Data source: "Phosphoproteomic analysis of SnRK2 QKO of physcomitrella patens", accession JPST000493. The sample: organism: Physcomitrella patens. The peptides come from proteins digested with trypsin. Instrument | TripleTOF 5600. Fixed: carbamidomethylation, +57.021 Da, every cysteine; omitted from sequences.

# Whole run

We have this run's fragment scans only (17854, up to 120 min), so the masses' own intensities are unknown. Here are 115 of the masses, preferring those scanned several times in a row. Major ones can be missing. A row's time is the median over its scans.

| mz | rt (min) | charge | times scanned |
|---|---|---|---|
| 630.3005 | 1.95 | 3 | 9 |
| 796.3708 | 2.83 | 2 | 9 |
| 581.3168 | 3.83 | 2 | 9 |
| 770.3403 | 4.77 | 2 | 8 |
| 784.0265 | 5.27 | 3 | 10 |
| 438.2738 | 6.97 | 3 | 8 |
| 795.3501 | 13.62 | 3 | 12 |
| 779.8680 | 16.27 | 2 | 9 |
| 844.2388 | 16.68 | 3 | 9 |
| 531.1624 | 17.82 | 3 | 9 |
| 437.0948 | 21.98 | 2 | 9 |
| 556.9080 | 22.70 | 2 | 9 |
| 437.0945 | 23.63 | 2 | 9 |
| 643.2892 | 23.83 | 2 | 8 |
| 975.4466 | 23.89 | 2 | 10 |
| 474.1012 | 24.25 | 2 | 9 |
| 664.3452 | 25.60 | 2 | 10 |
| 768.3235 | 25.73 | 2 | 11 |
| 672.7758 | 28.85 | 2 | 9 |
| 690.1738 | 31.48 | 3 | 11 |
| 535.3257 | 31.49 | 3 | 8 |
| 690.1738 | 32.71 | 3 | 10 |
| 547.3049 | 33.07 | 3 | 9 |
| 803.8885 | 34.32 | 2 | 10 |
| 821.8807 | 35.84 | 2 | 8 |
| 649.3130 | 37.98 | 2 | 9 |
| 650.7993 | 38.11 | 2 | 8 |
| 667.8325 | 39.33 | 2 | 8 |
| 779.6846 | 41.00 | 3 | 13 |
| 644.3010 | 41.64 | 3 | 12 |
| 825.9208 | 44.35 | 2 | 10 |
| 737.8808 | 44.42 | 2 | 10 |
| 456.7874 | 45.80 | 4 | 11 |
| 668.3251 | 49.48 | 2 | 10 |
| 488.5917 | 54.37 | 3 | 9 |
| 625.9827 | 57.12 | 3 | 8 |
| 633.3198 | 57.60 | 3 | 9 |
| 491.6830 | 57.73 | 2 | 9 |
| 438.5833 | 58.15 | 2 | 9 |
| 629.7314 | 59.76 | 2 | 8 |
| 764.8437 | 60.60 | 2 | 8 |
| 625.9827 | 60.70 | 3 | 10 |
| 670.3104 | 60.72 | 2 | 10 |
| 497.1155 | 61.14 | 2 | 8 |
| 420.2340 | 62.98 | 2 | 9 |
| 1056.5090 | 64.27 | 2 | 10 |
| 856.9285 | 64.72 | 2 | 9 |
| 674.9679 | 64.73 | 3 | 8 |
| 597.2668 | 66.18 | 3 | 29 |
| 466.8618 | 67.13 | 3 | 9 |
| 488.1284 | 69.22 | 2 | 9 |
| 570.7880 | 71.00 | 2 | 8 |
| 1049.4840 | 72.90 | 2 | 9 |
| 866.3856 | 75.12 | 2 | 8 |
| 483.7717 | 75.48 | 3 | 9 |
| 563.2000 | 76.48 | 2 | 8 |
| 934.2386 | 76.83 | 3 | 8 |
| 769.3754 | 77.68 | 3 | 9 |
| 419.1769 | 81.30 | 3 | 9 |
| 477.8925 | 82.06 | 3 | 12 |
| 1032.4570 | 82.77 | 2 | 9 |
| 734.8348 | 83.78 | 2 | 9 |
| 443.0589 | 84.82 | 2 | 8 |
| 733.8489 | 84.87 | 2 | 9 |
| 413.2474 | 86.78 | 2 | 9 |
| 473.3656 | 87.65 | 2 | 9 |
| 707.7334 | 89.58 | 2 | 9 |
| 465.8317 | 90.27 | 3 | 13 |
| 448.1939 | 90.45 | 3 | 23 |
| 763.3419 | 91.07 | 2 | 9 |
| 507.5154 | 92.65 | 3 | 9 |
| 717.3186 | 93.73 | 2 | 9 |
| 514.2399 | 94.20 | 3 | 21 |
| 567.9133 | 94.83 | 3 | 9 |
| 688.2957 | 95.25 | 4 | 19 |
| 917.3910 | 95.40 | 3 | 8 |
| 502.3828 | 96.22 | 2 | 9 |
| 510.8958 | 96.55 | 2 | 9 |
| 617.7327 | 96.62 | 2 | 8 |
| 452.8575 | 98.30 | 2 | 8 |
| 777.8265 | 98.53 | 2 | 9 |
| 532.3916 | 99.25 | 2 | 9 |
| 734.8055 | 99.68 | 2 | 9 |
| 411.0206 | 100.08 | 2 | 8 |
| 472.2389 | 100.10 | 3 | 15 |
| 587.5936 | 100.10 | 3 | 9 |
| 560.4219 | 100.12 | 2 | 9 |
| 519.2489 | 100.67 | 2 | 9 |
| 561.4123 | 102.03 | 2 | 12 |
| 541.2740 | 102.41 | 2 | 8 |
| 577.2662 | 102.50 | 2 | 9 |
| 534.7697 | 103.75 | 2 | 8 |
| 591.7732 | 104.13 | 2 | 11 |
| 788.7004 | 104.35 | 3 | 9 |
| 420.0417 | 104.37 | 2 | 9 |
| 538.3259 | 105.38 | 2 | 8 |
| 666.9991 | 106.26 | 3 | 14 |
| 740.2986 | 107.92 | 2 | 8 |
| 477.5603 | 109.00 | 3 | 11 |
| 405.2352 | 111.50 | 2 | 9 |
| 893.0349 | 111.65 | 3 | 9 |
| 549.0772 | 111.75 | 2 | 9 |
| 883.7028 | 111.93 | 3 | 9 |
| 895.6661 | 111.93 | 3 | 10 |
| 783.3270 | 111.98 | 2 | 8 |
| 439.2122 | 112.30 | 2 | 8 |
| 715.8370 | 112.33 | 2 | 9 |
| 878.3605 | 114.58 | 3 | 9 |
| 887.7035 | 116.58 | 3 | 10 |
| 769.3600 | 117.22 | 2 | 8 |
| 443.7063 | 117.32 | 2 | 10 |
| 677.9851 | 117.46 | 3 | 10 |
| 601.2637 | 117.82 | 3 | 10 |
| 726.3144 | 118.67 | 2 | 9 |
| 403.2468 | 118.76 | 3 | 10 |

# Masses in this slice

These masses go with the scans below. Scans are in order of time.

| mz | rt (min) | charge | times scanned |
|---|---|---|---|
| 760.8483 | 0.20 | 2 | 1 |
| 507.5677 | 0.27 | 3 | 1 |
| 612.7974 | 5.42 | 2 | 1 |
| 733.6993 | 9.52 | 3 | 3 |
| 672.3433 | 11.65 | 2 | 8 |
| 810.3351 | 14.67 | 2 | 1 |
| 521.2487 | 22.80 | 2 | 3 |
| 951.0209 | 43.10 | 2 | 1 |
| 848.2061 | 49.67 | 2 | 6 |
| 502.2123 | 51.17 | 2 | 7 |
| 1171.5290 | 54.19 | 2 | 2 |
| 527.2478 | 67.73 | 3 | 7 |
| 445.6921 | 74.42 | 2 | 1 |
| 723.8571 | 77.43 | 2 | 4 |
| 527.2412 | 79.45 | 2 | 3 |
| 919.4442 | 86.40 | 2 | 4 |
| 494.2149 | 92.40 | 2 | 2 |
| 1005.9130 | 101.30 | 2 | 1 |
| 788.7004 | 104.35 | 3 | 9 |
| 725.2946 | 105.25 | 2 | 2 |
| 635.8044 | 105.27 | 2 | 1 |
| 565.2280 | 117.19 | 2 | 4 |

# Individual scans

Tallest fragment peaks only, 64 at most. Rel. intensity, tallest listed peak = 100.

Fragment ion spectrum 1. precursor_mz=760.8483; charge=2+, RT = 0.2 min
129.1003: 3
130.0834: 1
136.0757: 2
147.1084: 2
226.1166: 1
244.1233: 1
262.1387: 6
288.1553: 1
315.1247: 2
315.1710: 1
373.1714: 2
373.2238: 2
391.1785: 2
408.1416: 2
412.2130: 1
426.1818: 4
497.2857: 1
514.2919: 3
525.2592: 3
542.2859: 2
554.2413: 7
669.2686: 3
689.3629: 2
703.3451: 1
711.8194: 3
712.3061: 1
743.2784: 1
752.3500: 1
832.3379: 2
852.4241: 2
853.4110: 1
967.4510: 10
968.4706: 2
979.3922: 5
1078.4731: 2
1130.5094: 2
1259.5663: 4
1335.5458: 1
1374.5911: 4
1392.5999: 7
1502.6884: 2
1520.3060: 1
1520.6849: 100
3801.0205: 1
Ion assignments: 262.1387 y2; 391.1785 y3; 554.2413 y4; 669.2686 y5; 832.3379 y6; 979.3922 y7; 1078.4731 y8; 1392.5999 y11; 315.1710 b3; 542.2859 b5; 689.3629 b6; 852.4241 b7; 967.4510 b8; 1130.5094 b9; 1259.5663 b10; 1374.5911 b11; 373.1714 y3-H2O; 525.2592 b5-NH3; 752.3500 prec-NH3 2+; 1520.6849 prec; 408.1416 int. DYE; 136.0757 Imm-Y
Candidate: KGEQVFYDYEDK
Assignment confidence: 99%

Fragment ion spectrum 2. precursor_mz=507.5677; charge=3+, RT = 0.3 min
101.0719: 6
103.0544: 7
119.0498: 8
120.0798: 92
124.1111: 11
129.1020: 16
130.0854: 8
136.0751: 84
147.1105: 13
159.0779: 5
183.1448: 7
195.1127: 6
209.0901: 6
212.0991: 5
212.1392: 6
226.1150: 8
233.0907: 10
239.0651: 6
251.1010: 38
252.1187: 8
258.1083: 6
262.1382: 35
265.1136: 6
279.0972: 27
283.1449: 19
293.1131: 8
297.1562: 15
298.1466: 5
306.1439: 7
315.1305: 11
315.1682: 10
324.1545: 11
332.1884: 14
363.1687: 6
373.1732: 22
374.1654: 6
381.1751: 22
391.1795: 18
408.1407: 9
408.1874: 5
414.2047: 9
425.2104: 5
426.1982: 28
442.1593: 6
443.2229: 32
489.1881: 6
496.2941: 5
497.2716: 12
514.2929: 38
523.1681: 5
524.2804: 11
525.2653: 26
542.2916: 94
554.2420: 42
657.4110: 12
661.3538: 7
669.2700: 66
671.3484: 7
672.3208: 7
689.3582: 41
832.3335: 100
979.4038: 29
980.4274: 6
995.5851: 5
Same neutral mass as scan 1, in a different charge state and at about the same time. Shared peaks include that scan's b5, b6, y2, y3, y4, y5, y6 and y7.
Ion assignments: 147.1105 y1; 262.1382 y2; 391.1795 y3; 554.2420 y4; 669.2700 y5; 832.3335 y6; 979.4038 y7; 315.1682 b3; 443.2229 b4; 542.2916 b5; 689.3582 b6; 129.1020 y1-H2O; 130.0854 y1-NH3; 373.1732 y3-H2O; 297.1562 b3-H2O; 425.2104 b4-H2O; 426.1982 b4-NH3; 524.2804 b5-H2O; 525.2653 b5-NH3; 671.3484 b6-H2O; 514.2929 a5; 251.1010 int. YD-CO; 258.1083 int. EQ; 279.0972 int. YD; 293.1131 int. YE; 315.1305 int. GEQ; 408.1407 int. DYE; 442.1593 int. YDY; 523.1681 int. DYED; 101.0719 Imm-Q; 120.0798 Imm-F; 136.0751 Imm-Y
Candidate: KGEQVFYDYEDK
Assignment confidence: 99%

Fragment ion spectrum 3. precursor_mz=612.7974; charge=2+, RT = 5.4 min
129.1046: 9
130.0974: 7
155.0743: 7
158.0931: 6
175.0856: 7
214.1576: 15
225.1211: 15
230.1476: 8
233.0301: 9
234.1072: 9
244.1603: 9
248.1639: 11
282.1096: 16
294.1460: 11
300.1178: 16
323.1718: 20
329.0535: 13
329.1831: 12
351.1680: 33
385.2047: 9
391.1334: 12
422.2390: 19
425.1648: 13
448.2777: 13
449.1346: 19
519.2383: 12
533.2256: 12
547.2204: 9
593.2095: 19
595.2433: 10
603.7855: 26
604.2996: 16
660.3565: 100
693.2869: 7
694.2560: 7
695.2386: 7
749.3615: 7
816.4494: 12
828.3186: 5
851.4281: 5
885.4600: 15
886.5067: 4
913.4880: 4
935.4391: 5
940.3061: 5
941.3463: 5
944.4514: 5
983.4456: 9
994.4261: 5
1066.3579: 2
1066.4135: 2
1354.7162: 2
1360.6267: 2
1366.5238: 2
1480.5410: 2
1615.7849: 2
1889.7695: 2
Ion assignments: 248.1639 y2; 448.2777 y4; 660.3565 y6; 816.4494 y8; 983.4456 y9; 230.1476 y2-H2O; 225.1211 b2-NH3; 214.1576 a2; 282.1096 int. PDS-H2O; 300.1178 int. PDS
Candidate: QIS(+79.97)GVPDSITK
Assignment confidence: 99%

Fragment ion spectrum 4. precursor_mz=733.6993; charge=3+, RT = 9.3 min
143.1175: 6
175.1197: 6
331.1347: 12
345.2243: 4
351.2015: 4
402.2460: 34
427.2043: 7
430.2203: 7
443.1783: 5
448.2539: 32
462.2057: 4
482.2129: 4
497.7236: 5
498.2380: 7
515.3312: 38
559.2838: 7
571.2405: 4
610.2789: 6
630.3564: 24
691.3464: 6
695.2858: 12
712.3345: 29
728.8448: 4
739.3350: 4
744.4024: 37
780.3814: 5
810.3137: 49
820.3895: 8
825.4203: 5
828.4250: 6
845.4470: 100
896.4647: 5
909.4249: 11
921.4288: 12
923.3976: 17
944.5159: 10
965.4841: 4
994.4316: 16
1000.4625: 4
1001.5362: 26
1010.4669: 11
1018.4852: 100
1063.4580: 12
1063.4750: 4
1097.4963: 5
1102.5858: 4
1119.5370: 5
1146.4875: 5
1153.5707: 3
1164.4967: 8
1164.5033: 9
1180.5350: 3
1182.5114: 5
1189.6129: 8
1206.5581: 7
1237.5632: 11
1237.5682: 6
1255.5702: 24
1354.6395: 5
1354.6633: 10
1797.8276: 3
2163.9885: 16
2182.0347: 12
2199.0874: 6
Ion assignments: 175.1197 y1; 345.2243 y3; 402.2460 y4; 515.3312 y5; 630.3564 y6; 744.4024 y7; 845.4470 y8; 944.5159 y9; 1001.5362 y10; 1102.5858 y11; 1189.6129 y12; 780.3814 b7; 909.4249 b8; 1010.4669 b9; 1097.4963 b10; 1255.5702 b12; 1354.6395 b13; 1797.8276 b17; 828.4250 y8-NH3; 1180.5350 b11-H2O; 1237.5632 b12-H2O; 143.1175 a2; 2199.0874 prec
Candidate: AVCVVHNETSTGVTNDIGAVR
Assignment confidence: 99%

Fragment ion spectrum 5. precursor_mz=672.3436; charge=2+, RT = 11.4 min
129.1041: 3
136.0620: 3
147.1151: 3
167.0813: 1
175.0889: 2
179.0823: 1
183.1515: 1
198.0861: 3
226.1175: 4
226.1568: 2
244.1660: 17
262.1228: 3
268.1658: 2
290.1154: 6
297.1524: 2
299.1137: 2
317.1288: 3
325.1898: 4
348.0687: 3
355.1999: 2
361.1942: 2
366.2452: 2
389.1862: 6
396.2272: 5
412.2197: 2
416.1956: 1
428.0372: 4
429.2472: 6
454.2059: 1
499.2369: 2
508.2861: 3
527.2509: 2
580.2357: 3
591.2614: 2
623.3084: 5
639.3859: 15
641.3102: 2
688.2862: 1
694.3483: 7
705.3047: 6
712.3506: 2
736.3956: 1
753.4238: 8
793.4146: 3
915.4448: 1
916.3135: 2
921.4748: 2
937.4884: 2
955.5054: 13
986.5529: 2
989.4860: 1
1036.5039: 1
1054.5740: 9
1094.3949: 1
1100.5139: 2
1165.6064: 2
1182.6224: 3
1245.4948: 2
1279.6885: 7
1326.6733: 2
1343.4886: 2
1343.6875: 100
Ion assignments: 147.1151 y1; 244.1660 y2; 989.4860 y8; 226.1568 b2; 355.1999 b3; 1100.5139 b9; 129.1041 y1-H2O; 1343.6875 prec
Candidate: KPEETRPMMPK
Assignment confidence: 90%

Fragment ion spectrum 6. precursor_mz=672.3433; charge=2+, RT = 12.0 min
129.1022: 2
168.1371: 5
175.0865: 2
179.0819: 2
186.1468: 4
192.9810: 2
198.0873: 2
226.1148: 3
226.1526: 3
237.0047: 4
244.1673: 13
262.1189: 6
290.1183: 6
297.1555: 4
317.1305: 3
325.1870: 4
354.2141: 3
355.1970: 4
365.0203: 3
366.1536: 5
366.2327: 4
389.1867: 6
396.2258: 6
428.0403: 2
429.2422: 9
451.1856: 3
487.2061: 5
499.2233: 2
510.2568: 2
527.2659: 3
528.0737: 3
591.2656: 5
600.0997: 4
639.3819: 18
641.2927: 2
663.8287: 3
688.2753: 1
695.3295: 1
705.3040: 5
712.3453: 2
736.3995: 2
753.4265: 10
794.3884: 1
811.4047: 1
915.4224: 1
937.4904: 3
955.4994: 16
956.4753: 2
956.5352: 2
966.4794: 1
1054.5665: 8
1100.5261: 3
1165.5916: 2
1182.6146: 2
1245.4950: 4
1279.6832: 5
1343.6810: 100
Same precursor as scan 5. Recurring here: scan 5's b2, b3, b9 and y2.
Ion assignments: 244.1673 y2; 226.1526 b2; 355.1970 b3; 1100.5261 b9; 129.1022 y1-H2O; 663.8287 prec-NH3 2+; 1343.6810 prec
Candidate: KPEETRPMMPK
Assignment confidence: 90%

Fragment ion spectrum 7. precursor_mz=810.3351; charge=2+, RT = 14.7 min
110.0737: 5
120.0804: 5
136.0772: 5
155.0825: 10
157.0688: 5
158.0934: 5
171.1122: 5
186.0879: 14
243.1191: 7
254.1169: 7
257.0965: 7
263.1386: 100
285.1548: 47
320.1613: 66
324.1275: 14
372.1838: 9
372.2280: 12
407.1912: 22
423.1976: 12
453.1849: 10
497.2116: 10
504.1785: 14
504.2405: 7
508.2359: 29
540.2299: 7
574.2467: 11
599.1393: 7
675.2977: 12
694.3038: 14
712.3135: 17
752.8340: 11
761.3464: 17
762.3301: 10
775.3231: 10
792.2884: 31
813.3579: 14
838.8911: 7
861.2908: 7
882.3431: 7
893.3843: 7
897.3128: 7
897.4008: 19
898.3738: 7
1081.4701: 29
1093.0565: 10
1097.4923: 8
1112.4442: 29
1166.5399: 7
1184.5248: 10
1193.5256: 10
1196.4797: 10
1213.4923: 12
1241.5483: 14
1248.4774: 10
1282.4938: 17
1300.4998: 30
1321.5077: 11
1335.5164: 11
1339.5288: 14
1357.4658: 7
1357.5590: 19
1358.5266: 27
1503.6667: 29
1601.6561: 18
Ion assignments: 263.1386 y2; 320.1613 y3; 407.1912 y4; 508.2359 y5; 897.4008 y9; 1081.4701 y11; 1248.4774 y12; 1335.5164 y13; 186.0879 b2; 285.1548 b3; 372.1838 b4; 1112.4442 b11; 1213.4923 b12; 1300.4998 b13; 712.3135 b8-H3PO4; 792.2884 b8-H2O; 1282.4938 b13-H2O; 1339.5288 b14-H2O; 158.0934 a2; 761.3464 prec-H3PO4 2+; 155.0825 int. GP; 171.1122 int. AV; 574.2467 int. PSSSSQ; 120.0804 Imm-F
Candidate: NAVSS(+79.97)PSSSSQTSGPF
Assignment confidence: 80%
Alternatives: NAVSSPS(+79.97)SSSQTSGPF, probability 10%
Too few site-determining ions to place the modification firmly.

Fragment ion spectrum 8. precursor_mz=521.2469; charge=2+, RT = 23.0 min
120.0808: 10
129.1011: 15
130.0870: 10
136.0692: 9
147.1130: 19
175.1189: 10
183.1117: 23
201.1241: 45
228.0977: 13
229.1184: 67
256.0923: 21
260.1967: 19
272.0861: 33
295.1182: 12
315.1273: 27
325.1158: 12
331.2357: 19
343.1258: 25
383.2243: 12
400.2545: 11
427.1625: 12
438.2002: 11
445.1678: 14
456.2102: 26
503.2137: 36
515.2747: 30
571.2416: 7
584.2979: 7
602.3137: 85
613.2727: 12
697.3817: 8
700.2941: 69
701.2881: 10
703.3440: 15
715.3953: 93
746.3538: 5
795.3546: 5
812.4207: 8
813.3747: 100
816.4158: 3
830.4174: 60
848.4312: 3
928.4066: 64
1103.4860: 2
Ion assignments: 147.1130 y1; 260.1967 y2; 331.2357 y3; 700.2941 y6; 813.3747 y7; 928.4066 y8; 229.1184 b2; 129.1011 y1-H2O; 130.0870 y1-NH3; 400.2545 y4-H3PO4; 602.3137 y6-H3PO4; 715.3953 y7-H3PO4; 795.3546 y7-H2O; 830.4174 y8-H3PO4; 201.1241 a2
Candidate: IDISDS(+79.97)ALK
Assignment confidence: 95%

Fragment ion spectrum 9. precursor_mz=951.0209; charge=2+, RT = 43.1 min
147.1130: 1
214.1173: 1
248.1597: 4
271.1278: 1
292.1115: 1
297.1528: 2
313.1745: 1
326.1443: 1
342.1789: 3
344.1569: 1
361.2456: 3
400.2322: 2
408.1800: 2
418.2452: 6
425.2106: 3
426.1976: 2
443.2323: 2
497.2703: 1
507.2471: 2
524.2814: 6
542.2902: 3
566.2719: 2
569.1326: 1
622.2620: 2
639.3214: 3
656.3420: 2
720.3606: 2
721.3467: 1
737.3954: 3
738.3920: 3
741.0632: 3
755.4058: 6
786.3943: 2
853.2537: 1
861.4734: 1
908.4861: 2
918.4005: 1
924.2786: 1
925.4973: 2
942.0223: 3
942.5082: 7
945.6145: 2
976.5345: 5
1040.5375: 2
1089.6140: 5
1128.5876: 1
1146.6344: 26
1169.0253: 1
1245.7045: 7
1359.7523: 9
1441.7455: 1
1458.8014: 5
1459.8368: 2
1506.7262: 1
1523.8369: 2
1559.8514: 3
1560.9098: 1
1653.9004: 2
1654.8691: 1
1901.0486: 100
Ion assignments: 147.1130 y1; 248.1597 y2; 361.2456 y3; 976.5345 y9; 1089.6140 y10; 1146.6344 y11; 1245.7045 y12; 1359.7523 y13; 1458.8014 y14; 1559.8514 y15; 214.1173 b2; 342.1789 b4; 443.2323 b5; 542.2902 b6; 656.3420 b7; 755.4058 b8; 925.4973 b10; 1040.5375 b11; 1441.7455 b15; 1653.9004 b17; 425.2106 b5-H2O; 426.1976 b5-NH3; 524.2814 b6-H2O; 639.3214 b7-NH3; 737.3954 b8-H2O; 738.3920 b8-NH3; 908.4861 b10-NH3; 942.0223 prec-H2O 2+; 942.5082 prec-NH3 2+; 344.1569 int. NGAT
Candidate: VNGATVNVGIDTSNVVITK
Assignment confidence: 99%

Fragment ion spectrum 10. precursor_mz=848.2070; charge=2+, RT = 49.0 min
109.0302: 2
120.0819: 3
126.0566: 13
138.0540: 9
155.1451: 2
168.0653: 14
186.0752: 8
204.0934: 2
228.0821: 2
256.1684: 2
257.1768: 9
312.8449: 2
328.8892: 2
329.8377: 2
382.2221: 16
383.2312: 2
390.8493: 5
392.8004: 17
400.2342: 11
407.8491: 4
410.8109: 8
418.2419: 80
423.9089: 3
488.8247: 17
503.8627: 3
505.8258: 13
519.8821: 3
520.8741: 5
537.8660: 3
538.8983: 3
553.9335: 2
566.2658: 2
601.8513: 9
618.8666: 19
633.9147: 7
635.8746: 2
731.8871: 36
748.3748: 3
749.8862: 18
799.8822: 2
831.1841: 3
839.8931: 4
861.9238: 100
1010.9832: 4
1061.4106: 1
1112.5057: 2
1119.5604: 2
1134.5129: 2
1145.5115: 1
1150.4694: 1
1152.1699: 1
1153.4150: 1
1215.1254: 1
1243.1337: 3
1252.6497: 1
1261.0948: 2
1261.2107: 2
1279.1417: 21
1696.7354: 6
Ion assignments: none
Candidate: unassigned

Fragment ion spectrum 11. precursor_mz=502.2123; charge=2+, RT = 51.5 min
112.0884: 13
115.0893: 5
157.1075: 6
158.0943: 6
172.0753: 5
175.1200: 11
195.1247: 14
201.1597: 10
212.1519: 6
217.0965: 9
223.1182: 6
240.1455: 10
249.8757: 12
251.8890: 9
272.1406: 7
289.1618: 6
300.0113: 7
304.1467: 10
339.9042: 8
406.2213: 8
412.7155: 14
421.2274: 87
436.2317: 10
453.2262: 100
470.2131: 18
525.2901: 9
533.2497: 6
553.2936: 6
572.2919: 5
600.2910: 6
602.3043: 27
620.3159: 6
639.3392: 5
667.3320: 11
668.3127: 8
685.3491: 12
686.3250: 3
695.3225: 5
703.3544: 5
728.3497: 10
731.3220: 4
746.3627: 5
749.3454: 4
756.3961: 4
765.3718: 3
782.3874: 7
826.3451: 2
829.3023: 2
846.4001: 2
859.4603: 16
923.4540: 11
Ion assignments: 175.1200 y1; 289.1618 y2; 436.2317 y3; 304.1467 b2; 829.3023 b6; 157.1075 y1-H2O; 158.0943 y1-NH3; 272.1406 y2-NH3; 602.3043 y5-H3PO4; 749.3454 y6-H3PO4; 240.1455 b2-CH4SO; 470.2131 b4-H3PO4; 731.3220 b6-H3PO4; 453.2262 prec-H3PO4 2+; 112.0884 Imm-R-NH3
Candidate: RM(+15.99)PS(+79.97)FNR
Assignment confidence: 99%

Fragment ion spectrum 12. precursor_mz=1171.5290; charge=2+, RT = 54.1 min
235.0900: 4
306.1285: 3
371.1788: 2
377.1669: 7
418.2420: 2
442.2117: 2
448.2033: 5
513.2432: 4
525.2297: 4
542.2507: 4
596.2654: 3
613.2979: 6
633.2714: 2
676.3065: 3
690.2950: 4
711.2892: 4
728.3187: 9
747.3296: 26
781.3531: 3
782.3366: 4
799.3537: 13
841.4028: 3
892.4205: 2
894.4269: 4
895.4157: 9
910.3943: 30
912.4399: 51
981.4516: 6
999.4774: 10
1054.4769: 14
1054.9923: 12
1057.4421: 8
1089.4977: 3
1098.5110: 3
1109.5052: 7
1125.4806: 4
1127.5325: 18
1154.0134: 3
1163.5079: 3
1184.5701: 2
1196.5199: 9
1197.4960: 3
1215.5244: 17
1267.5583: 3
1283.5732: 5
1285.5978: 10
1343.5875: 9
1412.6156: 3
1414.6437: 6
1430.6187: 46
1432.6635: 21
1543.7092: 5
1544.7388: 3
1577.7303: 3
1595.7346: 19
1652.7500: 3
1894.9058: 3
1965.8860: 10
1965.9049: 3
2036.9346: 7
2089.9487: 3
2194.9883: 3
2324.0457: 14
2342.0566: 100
Ion assignments: 235.0900 y2; 306.1285 y3; 377.1669 y4; 448.2033 y5; 633.2714 y7; 690.2950 y8; 747.3296 y9; 910.3943 y10; 1057.4421 y11; 1215.5244 y13; 1343.5875 y14; 1430.6187 y15; 1543.7092 y16; 542.2507 b6; 613.2979 b7; 728.3187 b8; 799.3537 b9; 912.4399 b10; 999.4774 b11; 1127.5325 b12; 1184.5701 b13; 1285.5978 b14; 1432.6635 b15; 1595.7346 b16; 1652.7500 b17; 1965.8860 b21; 2036.9346 b22; 2194.9883 b24; 1197.4960 y13-H2O; 1412.6156 y15-H2O; 525.2297 b6-NH3; 596.2654 b7-NH3; 711.2892 b8-NH3; 781.3531 b9-H2O; 782.3366 b9-NH3; 894.4269 b10-H2O; 895.4157 b10-NH3; 981.4516 b11-H2O; 1109.5052 b12-H2O; 1414.6437 b15-H2O; 1577.7303 b16-H2O; 2089.9487 b23-H2O; 2342.0566 prec
Candidate: ALGDANADAISQGTFYGGGQAAASE
Assignment confidence: 99%

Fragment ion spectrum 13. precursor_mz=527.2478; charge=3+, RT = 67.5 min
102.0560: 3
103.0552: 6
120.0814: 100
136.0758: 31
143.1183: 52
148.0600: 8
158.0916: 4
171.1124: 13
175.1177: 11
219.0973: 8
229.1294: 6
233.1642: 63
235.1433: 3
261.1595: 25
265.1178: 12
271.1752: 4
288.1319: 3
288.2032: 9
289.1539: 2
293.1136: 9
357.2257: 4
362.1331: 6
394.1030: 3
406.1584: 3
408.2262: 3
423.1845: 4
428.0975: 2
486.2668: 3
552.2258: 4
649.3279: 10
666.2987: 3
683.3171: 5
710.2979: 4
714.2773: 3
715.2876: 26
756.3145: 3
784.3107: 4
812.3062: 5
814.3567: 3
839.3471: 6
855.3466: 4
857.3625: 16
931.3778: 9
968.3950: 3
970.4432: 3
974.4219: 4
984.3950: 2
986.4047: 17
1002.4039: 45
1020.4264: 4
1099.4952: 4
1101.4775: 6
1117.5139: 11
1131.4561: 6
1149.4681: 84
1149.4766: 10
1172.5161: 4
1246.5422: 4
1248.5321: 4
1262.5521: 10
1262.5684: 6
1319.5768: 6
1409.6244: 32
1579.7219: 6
Ion assignments: 261.1595 y2; 408.2262 y3; 855.3466 b7; 1002.4039 b8; 1101.4775 b9; 1172.5161 b10; 1319.5768 b11; 984.3950 b8-H2O; 1579.7219 prec; 120.0814 Imm-F
Candidate: VHHRAS(+79.97)SM(+15.99)VAFNK
Assignment confidence: 25%
Alternatives: VHHRASS(+79.97)M(+15.99)VAFNK, probability 15%
Too few site-determining ions to place the modification firmly.

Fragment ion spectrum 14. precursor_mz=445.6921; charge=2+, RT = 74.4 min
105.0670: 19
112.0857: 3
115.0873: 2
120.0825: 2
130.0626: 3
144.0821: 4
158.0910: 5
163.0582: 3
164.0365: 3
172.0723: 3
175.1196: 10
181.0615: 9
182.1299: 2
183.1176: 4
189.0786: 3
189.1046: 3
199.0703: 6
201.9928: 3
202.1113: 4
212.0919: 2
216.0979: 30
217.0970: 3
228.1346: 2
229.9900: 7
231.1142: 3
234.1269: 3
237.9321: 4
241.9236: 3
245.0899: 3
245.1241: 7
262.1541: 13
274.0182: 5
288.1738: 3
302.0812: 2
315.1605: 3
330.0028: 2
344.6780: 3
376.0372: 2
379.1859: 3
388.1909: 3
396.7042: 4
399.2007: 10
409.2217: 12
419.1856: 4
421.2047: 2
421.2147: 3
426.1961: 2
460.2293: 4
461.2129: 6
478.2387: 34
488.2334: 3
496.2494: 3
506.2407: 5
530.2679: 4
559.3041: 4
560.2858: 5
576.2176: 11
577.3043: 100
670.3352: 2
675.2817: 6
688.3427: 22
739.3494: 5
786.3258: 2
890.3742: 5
Ion assignments: 175.1196 y1; 262.1541 y2; 409.2217 y3; 576.2176 y4; 675.2817 y5; 216.0979 b2; 315.1605 b3; 158.0910 y1-NH3; 245.1241 y2-NH3; 478.2387 y4-H3PO4; 577.3043 y5-H3PO4; 786.3258 y6-NH3; 199.0703 b2-NH3; 396.7042 prec-H3PO4 2+; 890.3742 prec; 228.1346 int. QV; 112.0857 Imm-R-NH3; 120.0825 Imm-F
Candidate: SQVS(+79.97)FSR
Assignment confidence: 99%

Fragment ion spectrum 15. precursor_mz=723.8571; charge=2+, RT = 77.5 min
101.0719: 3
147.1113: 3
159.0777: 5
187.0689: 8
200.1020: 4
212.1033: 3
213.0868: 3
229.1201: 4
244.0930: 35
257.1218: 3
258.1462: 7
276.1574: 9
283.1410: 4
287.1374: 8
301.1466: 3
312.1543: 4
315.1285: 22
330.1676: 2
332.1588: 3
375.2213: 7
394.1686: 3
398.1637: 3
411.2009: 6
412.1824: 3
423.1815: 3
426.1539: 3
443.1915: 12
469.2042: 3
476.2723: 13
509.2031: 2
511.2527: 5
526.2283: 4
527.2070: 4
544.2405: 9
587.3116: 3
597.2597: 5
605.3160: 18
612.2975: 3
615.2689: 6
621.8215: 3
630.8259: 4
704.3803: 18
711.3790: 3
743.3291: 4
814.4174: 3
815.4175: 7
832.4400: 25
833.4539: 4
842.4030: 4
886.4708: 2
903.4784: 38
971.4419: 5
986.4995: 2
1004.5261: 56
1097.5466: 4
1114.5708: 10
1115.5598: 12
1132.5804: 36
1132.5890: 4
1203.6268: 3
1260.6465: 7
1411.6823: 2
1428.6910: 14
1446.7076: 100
Ion assignments: 147.1113 y1; 276.1574 y2; 375.2213 y3; 476.2723 y4; 605.3160 y5; 704.3803 y6; 832.4400 y7; 903.4784 y8; 1004.5261 y9; 1132.5804 y10; 1203.6268 y11; 1260.6465 y12; 630.8259 y12 2+; 187.0689 b2; 244.0930 b3; 315.1285 b4; 443.1915 b5; 544.2405 b6; 615.2689 b7; 743.3291 b8; 842.4030 b9; 971.4419 b10; 258.1462 y2-H2O; 587.3116 y5-H2O; 814.4174 y7-H2O; 815.4175 y7-NH3; 986.4995 y9-H2O; 1114.5708 y10-H2O; 1115.5598 y10-NH3; 621.8215 y12-H2O 2+; 426.1539 b5-NH3; 526.2283 b6-H2O; 527.2070 b6-NH3; 597.2597 b7-H2O; 159.0777 a2; 287.1374 a4; 1446.7076 prec; 200.1020 int. AQ; 229.1201 int. VE; 312.1543 int. VET-H2O; 330.1676 int. VET; 101.0719 Imm-Q
Candidate: DAGAQTAQVETVEK
Assignment confidence: 99%

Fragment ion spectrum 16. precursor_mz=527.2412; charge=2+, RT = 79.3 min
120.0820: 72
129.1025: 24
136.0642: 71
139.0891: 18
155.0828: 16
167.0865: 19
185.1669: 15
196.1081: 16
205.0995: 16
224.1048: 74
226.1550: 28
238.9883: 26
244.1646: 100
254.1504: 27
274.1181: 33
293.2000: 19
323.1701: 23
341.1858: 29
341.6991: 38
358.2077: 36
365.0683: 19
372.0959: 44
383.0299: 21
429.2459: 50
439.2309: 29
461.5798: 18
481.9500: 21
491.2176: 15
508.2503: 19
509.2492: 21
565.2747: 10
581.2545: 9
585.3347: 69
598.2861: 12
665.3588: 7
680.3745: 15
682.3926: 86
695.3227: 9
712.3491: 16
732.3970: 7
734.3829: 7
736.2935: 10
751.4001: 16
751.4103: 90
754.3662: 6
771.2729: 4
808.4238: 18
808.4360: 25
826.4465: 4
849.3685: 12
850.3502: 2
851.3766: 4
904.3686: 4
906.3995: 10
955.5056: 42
Ion assignments: 244.1646 y2; 358.2077 y3; 429.2459 y4; 585.3347 y6; 682.3926 y7; 341.6991 y7 2+; 906.3995 y9; 205.0995 b2; 372.0959 b3; 129.1025 y1-H2O; 226.1550 y2-H2O; 341.1858 y3-NH3; 665.3588 y7-NH3; 751.4103 y8-H3PO4; 808.4360 y9-H3PO4; 274.1181 b3-H3PO4; 712.3491 b8-H3PO4; 155.0828 int. PG; 254.1504 int. PGV; 439.2309 int. PGVAN; 120.0820 Imm-F
Candidate: FGS(+79.97)PGVANPK
Assignment confidence: 99%

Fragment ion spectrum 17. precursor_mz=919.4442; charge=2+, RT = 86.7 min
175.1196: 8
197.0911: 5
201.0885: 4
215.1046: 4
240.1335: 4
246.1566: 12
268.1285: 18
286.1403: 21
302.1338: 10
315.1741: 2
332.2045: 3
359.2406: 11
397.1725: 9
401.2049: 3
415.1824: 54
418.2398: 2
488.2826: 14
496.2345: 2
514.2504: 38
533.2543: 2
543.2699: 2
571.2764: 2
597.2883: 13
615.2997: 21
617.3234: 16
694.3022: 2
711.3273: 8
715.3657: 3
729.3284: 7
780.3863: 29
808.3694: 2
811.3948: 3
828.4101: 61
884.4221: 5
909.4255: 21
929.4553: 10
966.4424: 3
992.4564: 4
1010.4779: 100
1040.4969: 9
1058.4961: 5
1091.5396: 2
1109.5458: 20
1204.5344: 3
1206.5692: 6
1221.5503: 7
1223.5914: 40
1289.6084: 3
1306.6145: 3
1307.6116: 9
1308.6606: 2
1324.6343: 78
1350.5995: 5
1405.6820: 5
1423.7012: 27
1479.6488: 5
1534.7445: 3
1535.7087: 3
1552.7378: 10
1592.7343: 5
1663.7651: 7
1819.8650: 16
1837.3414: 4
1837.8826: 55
Ion assignments: 175.1196 y1; 246.1566 y2; 359.2406 y3; 488.2826 y4; 617.3234 y5; 780.3863 y6; 909.4255 y7; 1010.4779 y8; 1109.5458 y9; 1223.5914 y10; 1324.6343 y11; 1423.7012 y12; 1552.7378 y13; 215.1046 b2; 286.1403 b3; 415.1824 b4; 514.2504 b5; 615.2997 b6; 828.4101 b8; 929.4553 b9; 1058.4961 b10; 1221.5503 b11; 1350.5995 b12; 1479.6488 b13; 1592.7343 b14; 1663.7651 b15; 992.4564 y8-H2O; 1091.5396 y9-H2O; 1206.5692 y10-NH3; 1306.6145 y11-H2O; 1307.6116 y11-NH3; 1405.6820 y12-H2O; 1534.7445 y13-H2O; 1535.7087 y13-NH3; 197.0911 b2-H2O; 268.1285 b3-H2O; 397.1725 b4-H2O; 496.2345 b5-H2O; 597.2883 b6-H2O; 711.3273 b7-H2O; 1040.4969 b10-H2O; 1204.5344 b11-NH3; 1837.8826 prec; 201.0885 int. AE; 302.1338 int. TAE; 401.2049 int. TAEV
Candidate: (+42.01)-ATAEVTNVTEYEELAR
Assignment confidence: 99%

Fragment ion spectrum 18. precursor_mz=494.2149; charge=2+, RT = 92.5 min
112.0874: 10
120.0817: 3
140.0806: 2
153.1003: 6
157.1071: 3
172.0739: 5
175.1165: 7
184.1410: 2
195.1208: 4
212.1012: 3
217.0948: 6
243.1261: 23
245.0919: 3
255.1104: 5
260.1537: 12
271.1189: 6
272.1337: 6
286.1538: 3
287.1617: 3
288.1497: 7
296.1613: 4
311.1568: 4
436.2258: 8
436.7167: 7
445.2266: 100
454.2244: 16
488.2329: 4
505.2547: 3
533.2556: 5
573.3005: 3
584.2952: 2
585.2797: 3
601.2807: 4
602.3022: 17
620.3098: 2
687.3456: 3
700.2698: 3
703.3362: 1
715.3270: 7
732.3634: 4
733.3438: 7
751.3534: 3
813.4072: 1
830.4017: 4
Against scan 11, this peptide measures about 15.99 Da lighter. Recurring here: scan 11's y1 and y3. Moved by the same mass: that scan's b2 to 288.1497.
Ion assignments: 175.1165 y1; 436.2258 y3; 700.2698 y5; 288.1497 b2; 157.1071 y1-H2O; 272.1337 y2-NH3; 505.2547 y4-H3PO4; 602.3022 y5-H3PO4; 733.3438 y6-H3PO4; 271.1189 b2-NH3; 454.2244 b4-H3PO4; 601.2807 b5-H3PO4; 715.3270 b6-H3PO4; 260.1537 a2; 445.2266 prec-H3PO4 2+; 112.0874 Imm-R-NH3; 120.0817 Imm-F
Candidate: RMPS(+79.97)FNR
Assignment confidence: 99%

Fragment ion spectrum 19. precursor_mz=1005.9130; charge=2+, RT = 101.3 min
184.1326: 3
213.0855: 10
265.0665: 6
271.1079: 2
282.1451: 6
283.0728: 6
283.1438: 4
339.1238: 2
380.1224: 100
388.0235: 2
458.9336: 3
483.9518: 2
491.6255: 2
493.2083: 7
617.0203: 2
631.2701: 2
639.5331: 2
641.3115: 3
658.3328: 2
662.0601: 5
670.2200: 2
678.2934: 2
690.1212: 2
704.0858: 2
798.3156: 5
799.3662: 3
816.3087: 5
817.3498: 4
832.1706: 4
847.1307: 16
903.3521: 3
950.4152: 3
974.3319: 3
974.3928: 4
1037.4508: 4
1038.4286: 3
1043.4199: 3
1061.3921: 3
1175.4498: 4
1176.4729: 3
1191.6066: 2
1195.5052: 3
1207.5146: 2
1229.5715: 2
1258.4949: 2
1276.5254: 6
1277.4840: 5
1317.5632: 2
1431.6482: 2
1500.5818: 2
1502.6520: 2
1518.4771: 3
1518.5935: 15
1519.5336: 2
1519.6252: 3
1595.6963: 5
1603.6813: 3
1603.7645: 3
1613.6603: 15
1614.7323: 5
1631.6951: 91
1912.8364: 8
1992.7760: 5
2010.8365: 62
Ion assignments: 283.0728 y2; 380.1224 y3; 493.2083 y4; 678.2934 y6; 950.4152 y9; 1195.5052 y12; 816.3087 b13; 903.3521 b14; 974.3928 b15; 1175.4498 b17; 1276.5254 b18; 1518.5935 b21; 1631.6951 b22; 282.1451 y3-H3PO4; 798.3156 b13-H2O; 1043.4199 b16-H2O; 1258.4949 b18-H2O; 1500.5818 b21-H2O; 1613.6603 b22-H2O
Candidate: SGGGSGGGGGGGASASNTGGQIPS(+79.97)P
Assignment confidence: 90%

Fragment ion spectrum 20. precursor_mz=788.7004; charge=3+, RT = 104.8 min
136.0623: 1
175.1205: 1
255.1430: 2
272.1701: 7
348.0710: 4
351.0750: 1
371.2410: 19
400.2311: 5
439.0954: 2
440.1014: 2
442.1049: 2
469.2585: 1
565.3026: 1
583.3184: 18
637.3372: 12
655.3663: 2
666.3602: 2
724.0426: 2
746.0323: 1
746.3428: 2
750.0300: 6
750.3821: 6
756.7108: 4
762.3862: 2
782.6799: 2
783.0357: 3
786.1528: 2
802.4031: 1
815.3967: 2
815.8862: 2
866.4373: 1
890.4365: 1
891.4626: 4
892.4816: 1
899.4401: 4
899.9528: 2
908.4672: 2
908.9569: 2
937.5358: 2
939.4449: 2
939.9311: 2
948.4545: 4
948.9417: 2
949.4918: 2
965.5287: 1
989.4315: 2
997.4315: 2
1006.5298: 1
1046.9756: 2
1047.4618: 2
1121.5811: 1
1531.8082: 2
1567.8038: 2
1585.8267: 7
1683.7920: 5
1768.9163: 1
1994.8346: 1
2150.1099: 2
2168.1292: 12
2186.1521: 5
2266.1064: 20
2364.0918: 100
Ion assignments: 175.1205 y1; 272.1701 y2; 371.2410 y3; 583.3184 y5; 989.4315 y8; 815.3967 y15 2+; 400.2311 b4; 939.9311 b18 2+; 997.4315 b19 2+; 1046.9756 b20 2+; 255.1430 y2-NH3; 565.3026 y5-H2O; 666.3602 y6-H3PO4; 891.4626 y8-H3PO4; 1531.8082 y15-H3PO4; 637.3372 b7-H3PO4; 1121.5811 b13-H3PO4; 1683.7920 b17-H3PO4; 948.4545 b19-H3PO4 2+; 783.0357 prec-NH3 3+; 2364.0918 prec
Candidate: VGSRPGT(+79.97)PGGVSSRPQT(+79.97)PDVPR
Assignment confidence: 65%
Alternatives: VGSRPGTPGGVSS(+79.97)RPQT(+79.97)PDVPR, probability 10%; VGSRPGTPGGVS(+79.97)SRPQT(+79.97)PDVPR, probability 10%
Too few site-determining ions to place the modification firmly.

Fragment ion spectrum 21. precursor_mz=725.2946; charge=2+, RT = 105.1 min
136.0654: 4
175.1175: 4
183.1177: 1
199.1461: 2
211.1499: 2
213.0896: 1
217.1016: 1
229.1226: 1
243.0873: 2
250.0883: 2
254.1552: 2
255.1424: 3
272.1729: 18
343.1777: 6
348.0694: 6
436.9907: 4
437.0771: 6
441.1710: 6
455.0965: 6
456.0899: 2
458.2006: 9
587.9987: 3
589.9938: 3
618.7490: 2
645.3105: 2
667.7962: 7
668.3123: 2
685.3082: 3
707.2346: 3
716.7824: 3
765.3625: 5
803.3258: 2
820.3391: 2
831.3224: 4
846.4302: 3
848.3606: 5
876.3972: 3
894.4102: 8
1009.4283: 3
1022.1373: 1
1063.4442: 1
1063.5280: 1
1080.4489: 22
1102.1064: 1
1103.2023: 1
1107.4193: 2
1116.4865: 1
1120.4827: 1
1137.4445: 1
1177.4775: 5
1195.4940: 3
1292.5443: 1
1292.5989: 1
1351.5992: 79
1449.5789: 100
Ion assignments: 175.1175 y1; 272.1729 y2; 1107.4193 y8; 343.1777 b3; 458.2006 b4; 848.3606 b7; 255.1424 y2-NH3; 765.3625 y6-H3PO4; 894.4102 y7-H3PO4; 1009.4283 y8-H3PO4; 1195.4940 y10-H3PO4; 441.1710 b4-NH3; 831.3224 b7-NH3; 1080.4489 b9-H3PO4; 1177.4775 b10-H3PO4; 716.7824 prec-NH3 2+; 1449.5789 prec
Candidate: RADDEFNYS(+79.97)PR
Assignment confidence: 99%

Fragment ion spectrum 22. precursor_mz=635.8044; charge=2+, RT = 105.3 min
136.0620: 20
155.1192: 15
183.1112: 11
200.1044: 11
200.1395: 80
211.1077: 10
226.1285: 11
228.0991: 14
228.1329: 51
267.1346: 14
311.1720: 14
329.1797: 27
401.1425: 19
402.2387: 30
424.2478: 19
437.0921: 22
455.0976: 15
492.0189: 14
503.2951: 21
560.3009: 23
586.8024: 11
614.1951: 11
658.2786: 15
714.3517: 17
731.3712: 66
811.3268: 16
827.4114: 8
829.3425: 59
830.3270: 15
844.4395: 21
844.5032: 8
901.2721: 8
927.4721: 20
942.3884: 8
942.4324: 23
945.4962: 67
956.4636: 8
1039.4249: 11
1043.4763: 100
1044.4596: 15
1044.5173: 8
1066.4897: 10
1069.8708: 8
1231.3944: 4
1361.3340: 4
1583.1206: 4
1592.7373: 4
Ion assignments: 401.1425 y3; 658.2786 y6; 829.3425 y8; 942.4324 y9; 1043.4763 y10; 228.1329 b2; 329.1797 b3; 402.2387 y4-H3PO4; 560.3009 y6-H3PO4; 731.3712 y8-H3PO4; 811.3268 y8-H2O; 844.4395 y9-H3PO4; 945.4962 y10-H3PO4; 211.1077 b2-NH3; 311.1720 b3-H2O; 424.2478 b4-H2O; 200.1395 a2
Candidate: NITLGNGTVSS(+79.97)K
Assignment confidence: 75%
Alternatives: NITLGNGTVS(+79.97)SK, probability 25%
Too few site-determining ions to place the modification firmly.

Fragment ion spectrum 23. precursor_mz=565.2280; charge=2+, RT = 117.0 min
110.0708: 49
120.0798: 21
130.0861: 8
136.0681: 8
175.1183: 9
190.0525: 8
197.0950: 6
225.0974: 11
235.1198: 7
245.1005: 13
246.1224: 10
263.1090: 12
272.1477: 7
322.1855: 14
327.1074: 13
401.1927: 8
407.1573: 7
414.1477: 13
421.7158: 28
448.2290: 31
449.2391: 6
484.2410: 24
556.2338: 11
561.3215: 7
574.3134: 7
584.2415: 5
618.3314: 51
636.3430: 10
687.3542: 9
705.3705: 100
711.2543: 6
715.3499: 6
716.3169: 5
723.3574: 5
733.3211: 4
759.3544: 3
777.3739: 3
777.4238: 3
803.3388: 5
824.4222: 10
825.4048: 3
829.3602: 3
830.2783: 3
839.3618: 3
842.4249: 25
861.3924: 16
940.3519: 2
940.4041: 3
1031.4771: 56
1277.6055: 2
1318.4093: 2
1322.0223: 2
Ion assignments: 175.1183 y1; 322.1855 y2; 716.3169 y6; 803.3388 y7; 940.4041 y8; 190.0525 b1; 327.1074 b2; 414.1477 b3; 584.2415 b5; 448.2290 y4-H3PO4; 561.3215 y5-H3PO4; 618.3314 y6-H3PO4; 705.3705 y7-H3PO4; 842.4249 y8-H3PO4; 421.7158 y8-H3PO4 2+; 556.2338 prec-H2O 2+; 225.0974 int. HS; 110.0708 Imm-H; 120.0798 Imm-F
Candidate: (+42.01)-M(+15.99)HSGLGS(+79.97)FR
Assignment confidence: 99%

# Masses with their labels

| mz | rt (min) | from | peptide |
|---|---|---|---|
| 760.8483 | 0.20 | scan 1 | KGEQVFYDYEDK |
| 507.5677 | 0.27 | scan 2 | KGEQVFYDYEDK |
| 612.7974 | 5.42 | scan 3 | QIS(+79.97)GVPDSITK |
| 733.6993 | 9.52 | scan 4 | AVCVVHNETSTGVTNDIGAVR |
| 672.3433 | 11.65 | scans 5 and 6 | KPEETRPMMPK |
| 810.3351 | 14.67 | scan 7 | NAVSS(+79.97)PSSSSQTSGPF (site uncertain) |
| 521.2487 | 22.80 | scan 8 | IDISDS(+79.97)ALK |
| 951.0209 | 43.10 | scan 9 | VNGATVNVGIDTSNVVITK |
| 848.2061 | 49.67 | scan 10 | unassigned |
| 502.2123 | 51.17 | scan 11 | RM(+15.99)PS(+79.97)FNR |
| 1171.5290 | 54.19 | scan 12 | ALGDANADAISQGTFYGGGQAAASE |
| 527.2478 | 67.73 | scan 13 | VHHRAS(+79.97)SM(+15.99)VAFNK (only a guess) |
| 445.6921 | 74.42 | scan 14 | SQVS(+79.97)FSR |
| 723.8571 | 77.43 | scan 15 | DAGAQTAQVETVEK |
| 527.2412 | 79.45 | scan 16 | FGS(+79.97)PGVANPK |
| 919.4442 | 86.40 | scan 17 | (+42.01)-ATAEVTNVTEYEELAR |
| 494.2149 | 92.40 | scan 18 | RMPS(+79.97)FNR |
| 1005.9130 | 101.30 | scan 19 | SGGGSGGGGGGGASASNTGGQIPS(+79.97)P |
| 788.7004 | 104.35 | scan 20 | VGSRPGT(+79.97)PGGVSSRPQT(+79.97)PDVPR (site uncertain) |
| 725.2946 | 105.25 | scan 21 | RADDEFNYS(+79.97)PR |
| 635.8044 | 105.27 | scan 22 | NITLGNGTVSS(+79.97)K (site uncertain) |
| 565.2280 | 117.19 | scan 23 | (+42.01)-M(+15.99)HSGLGS(+79.97)FR |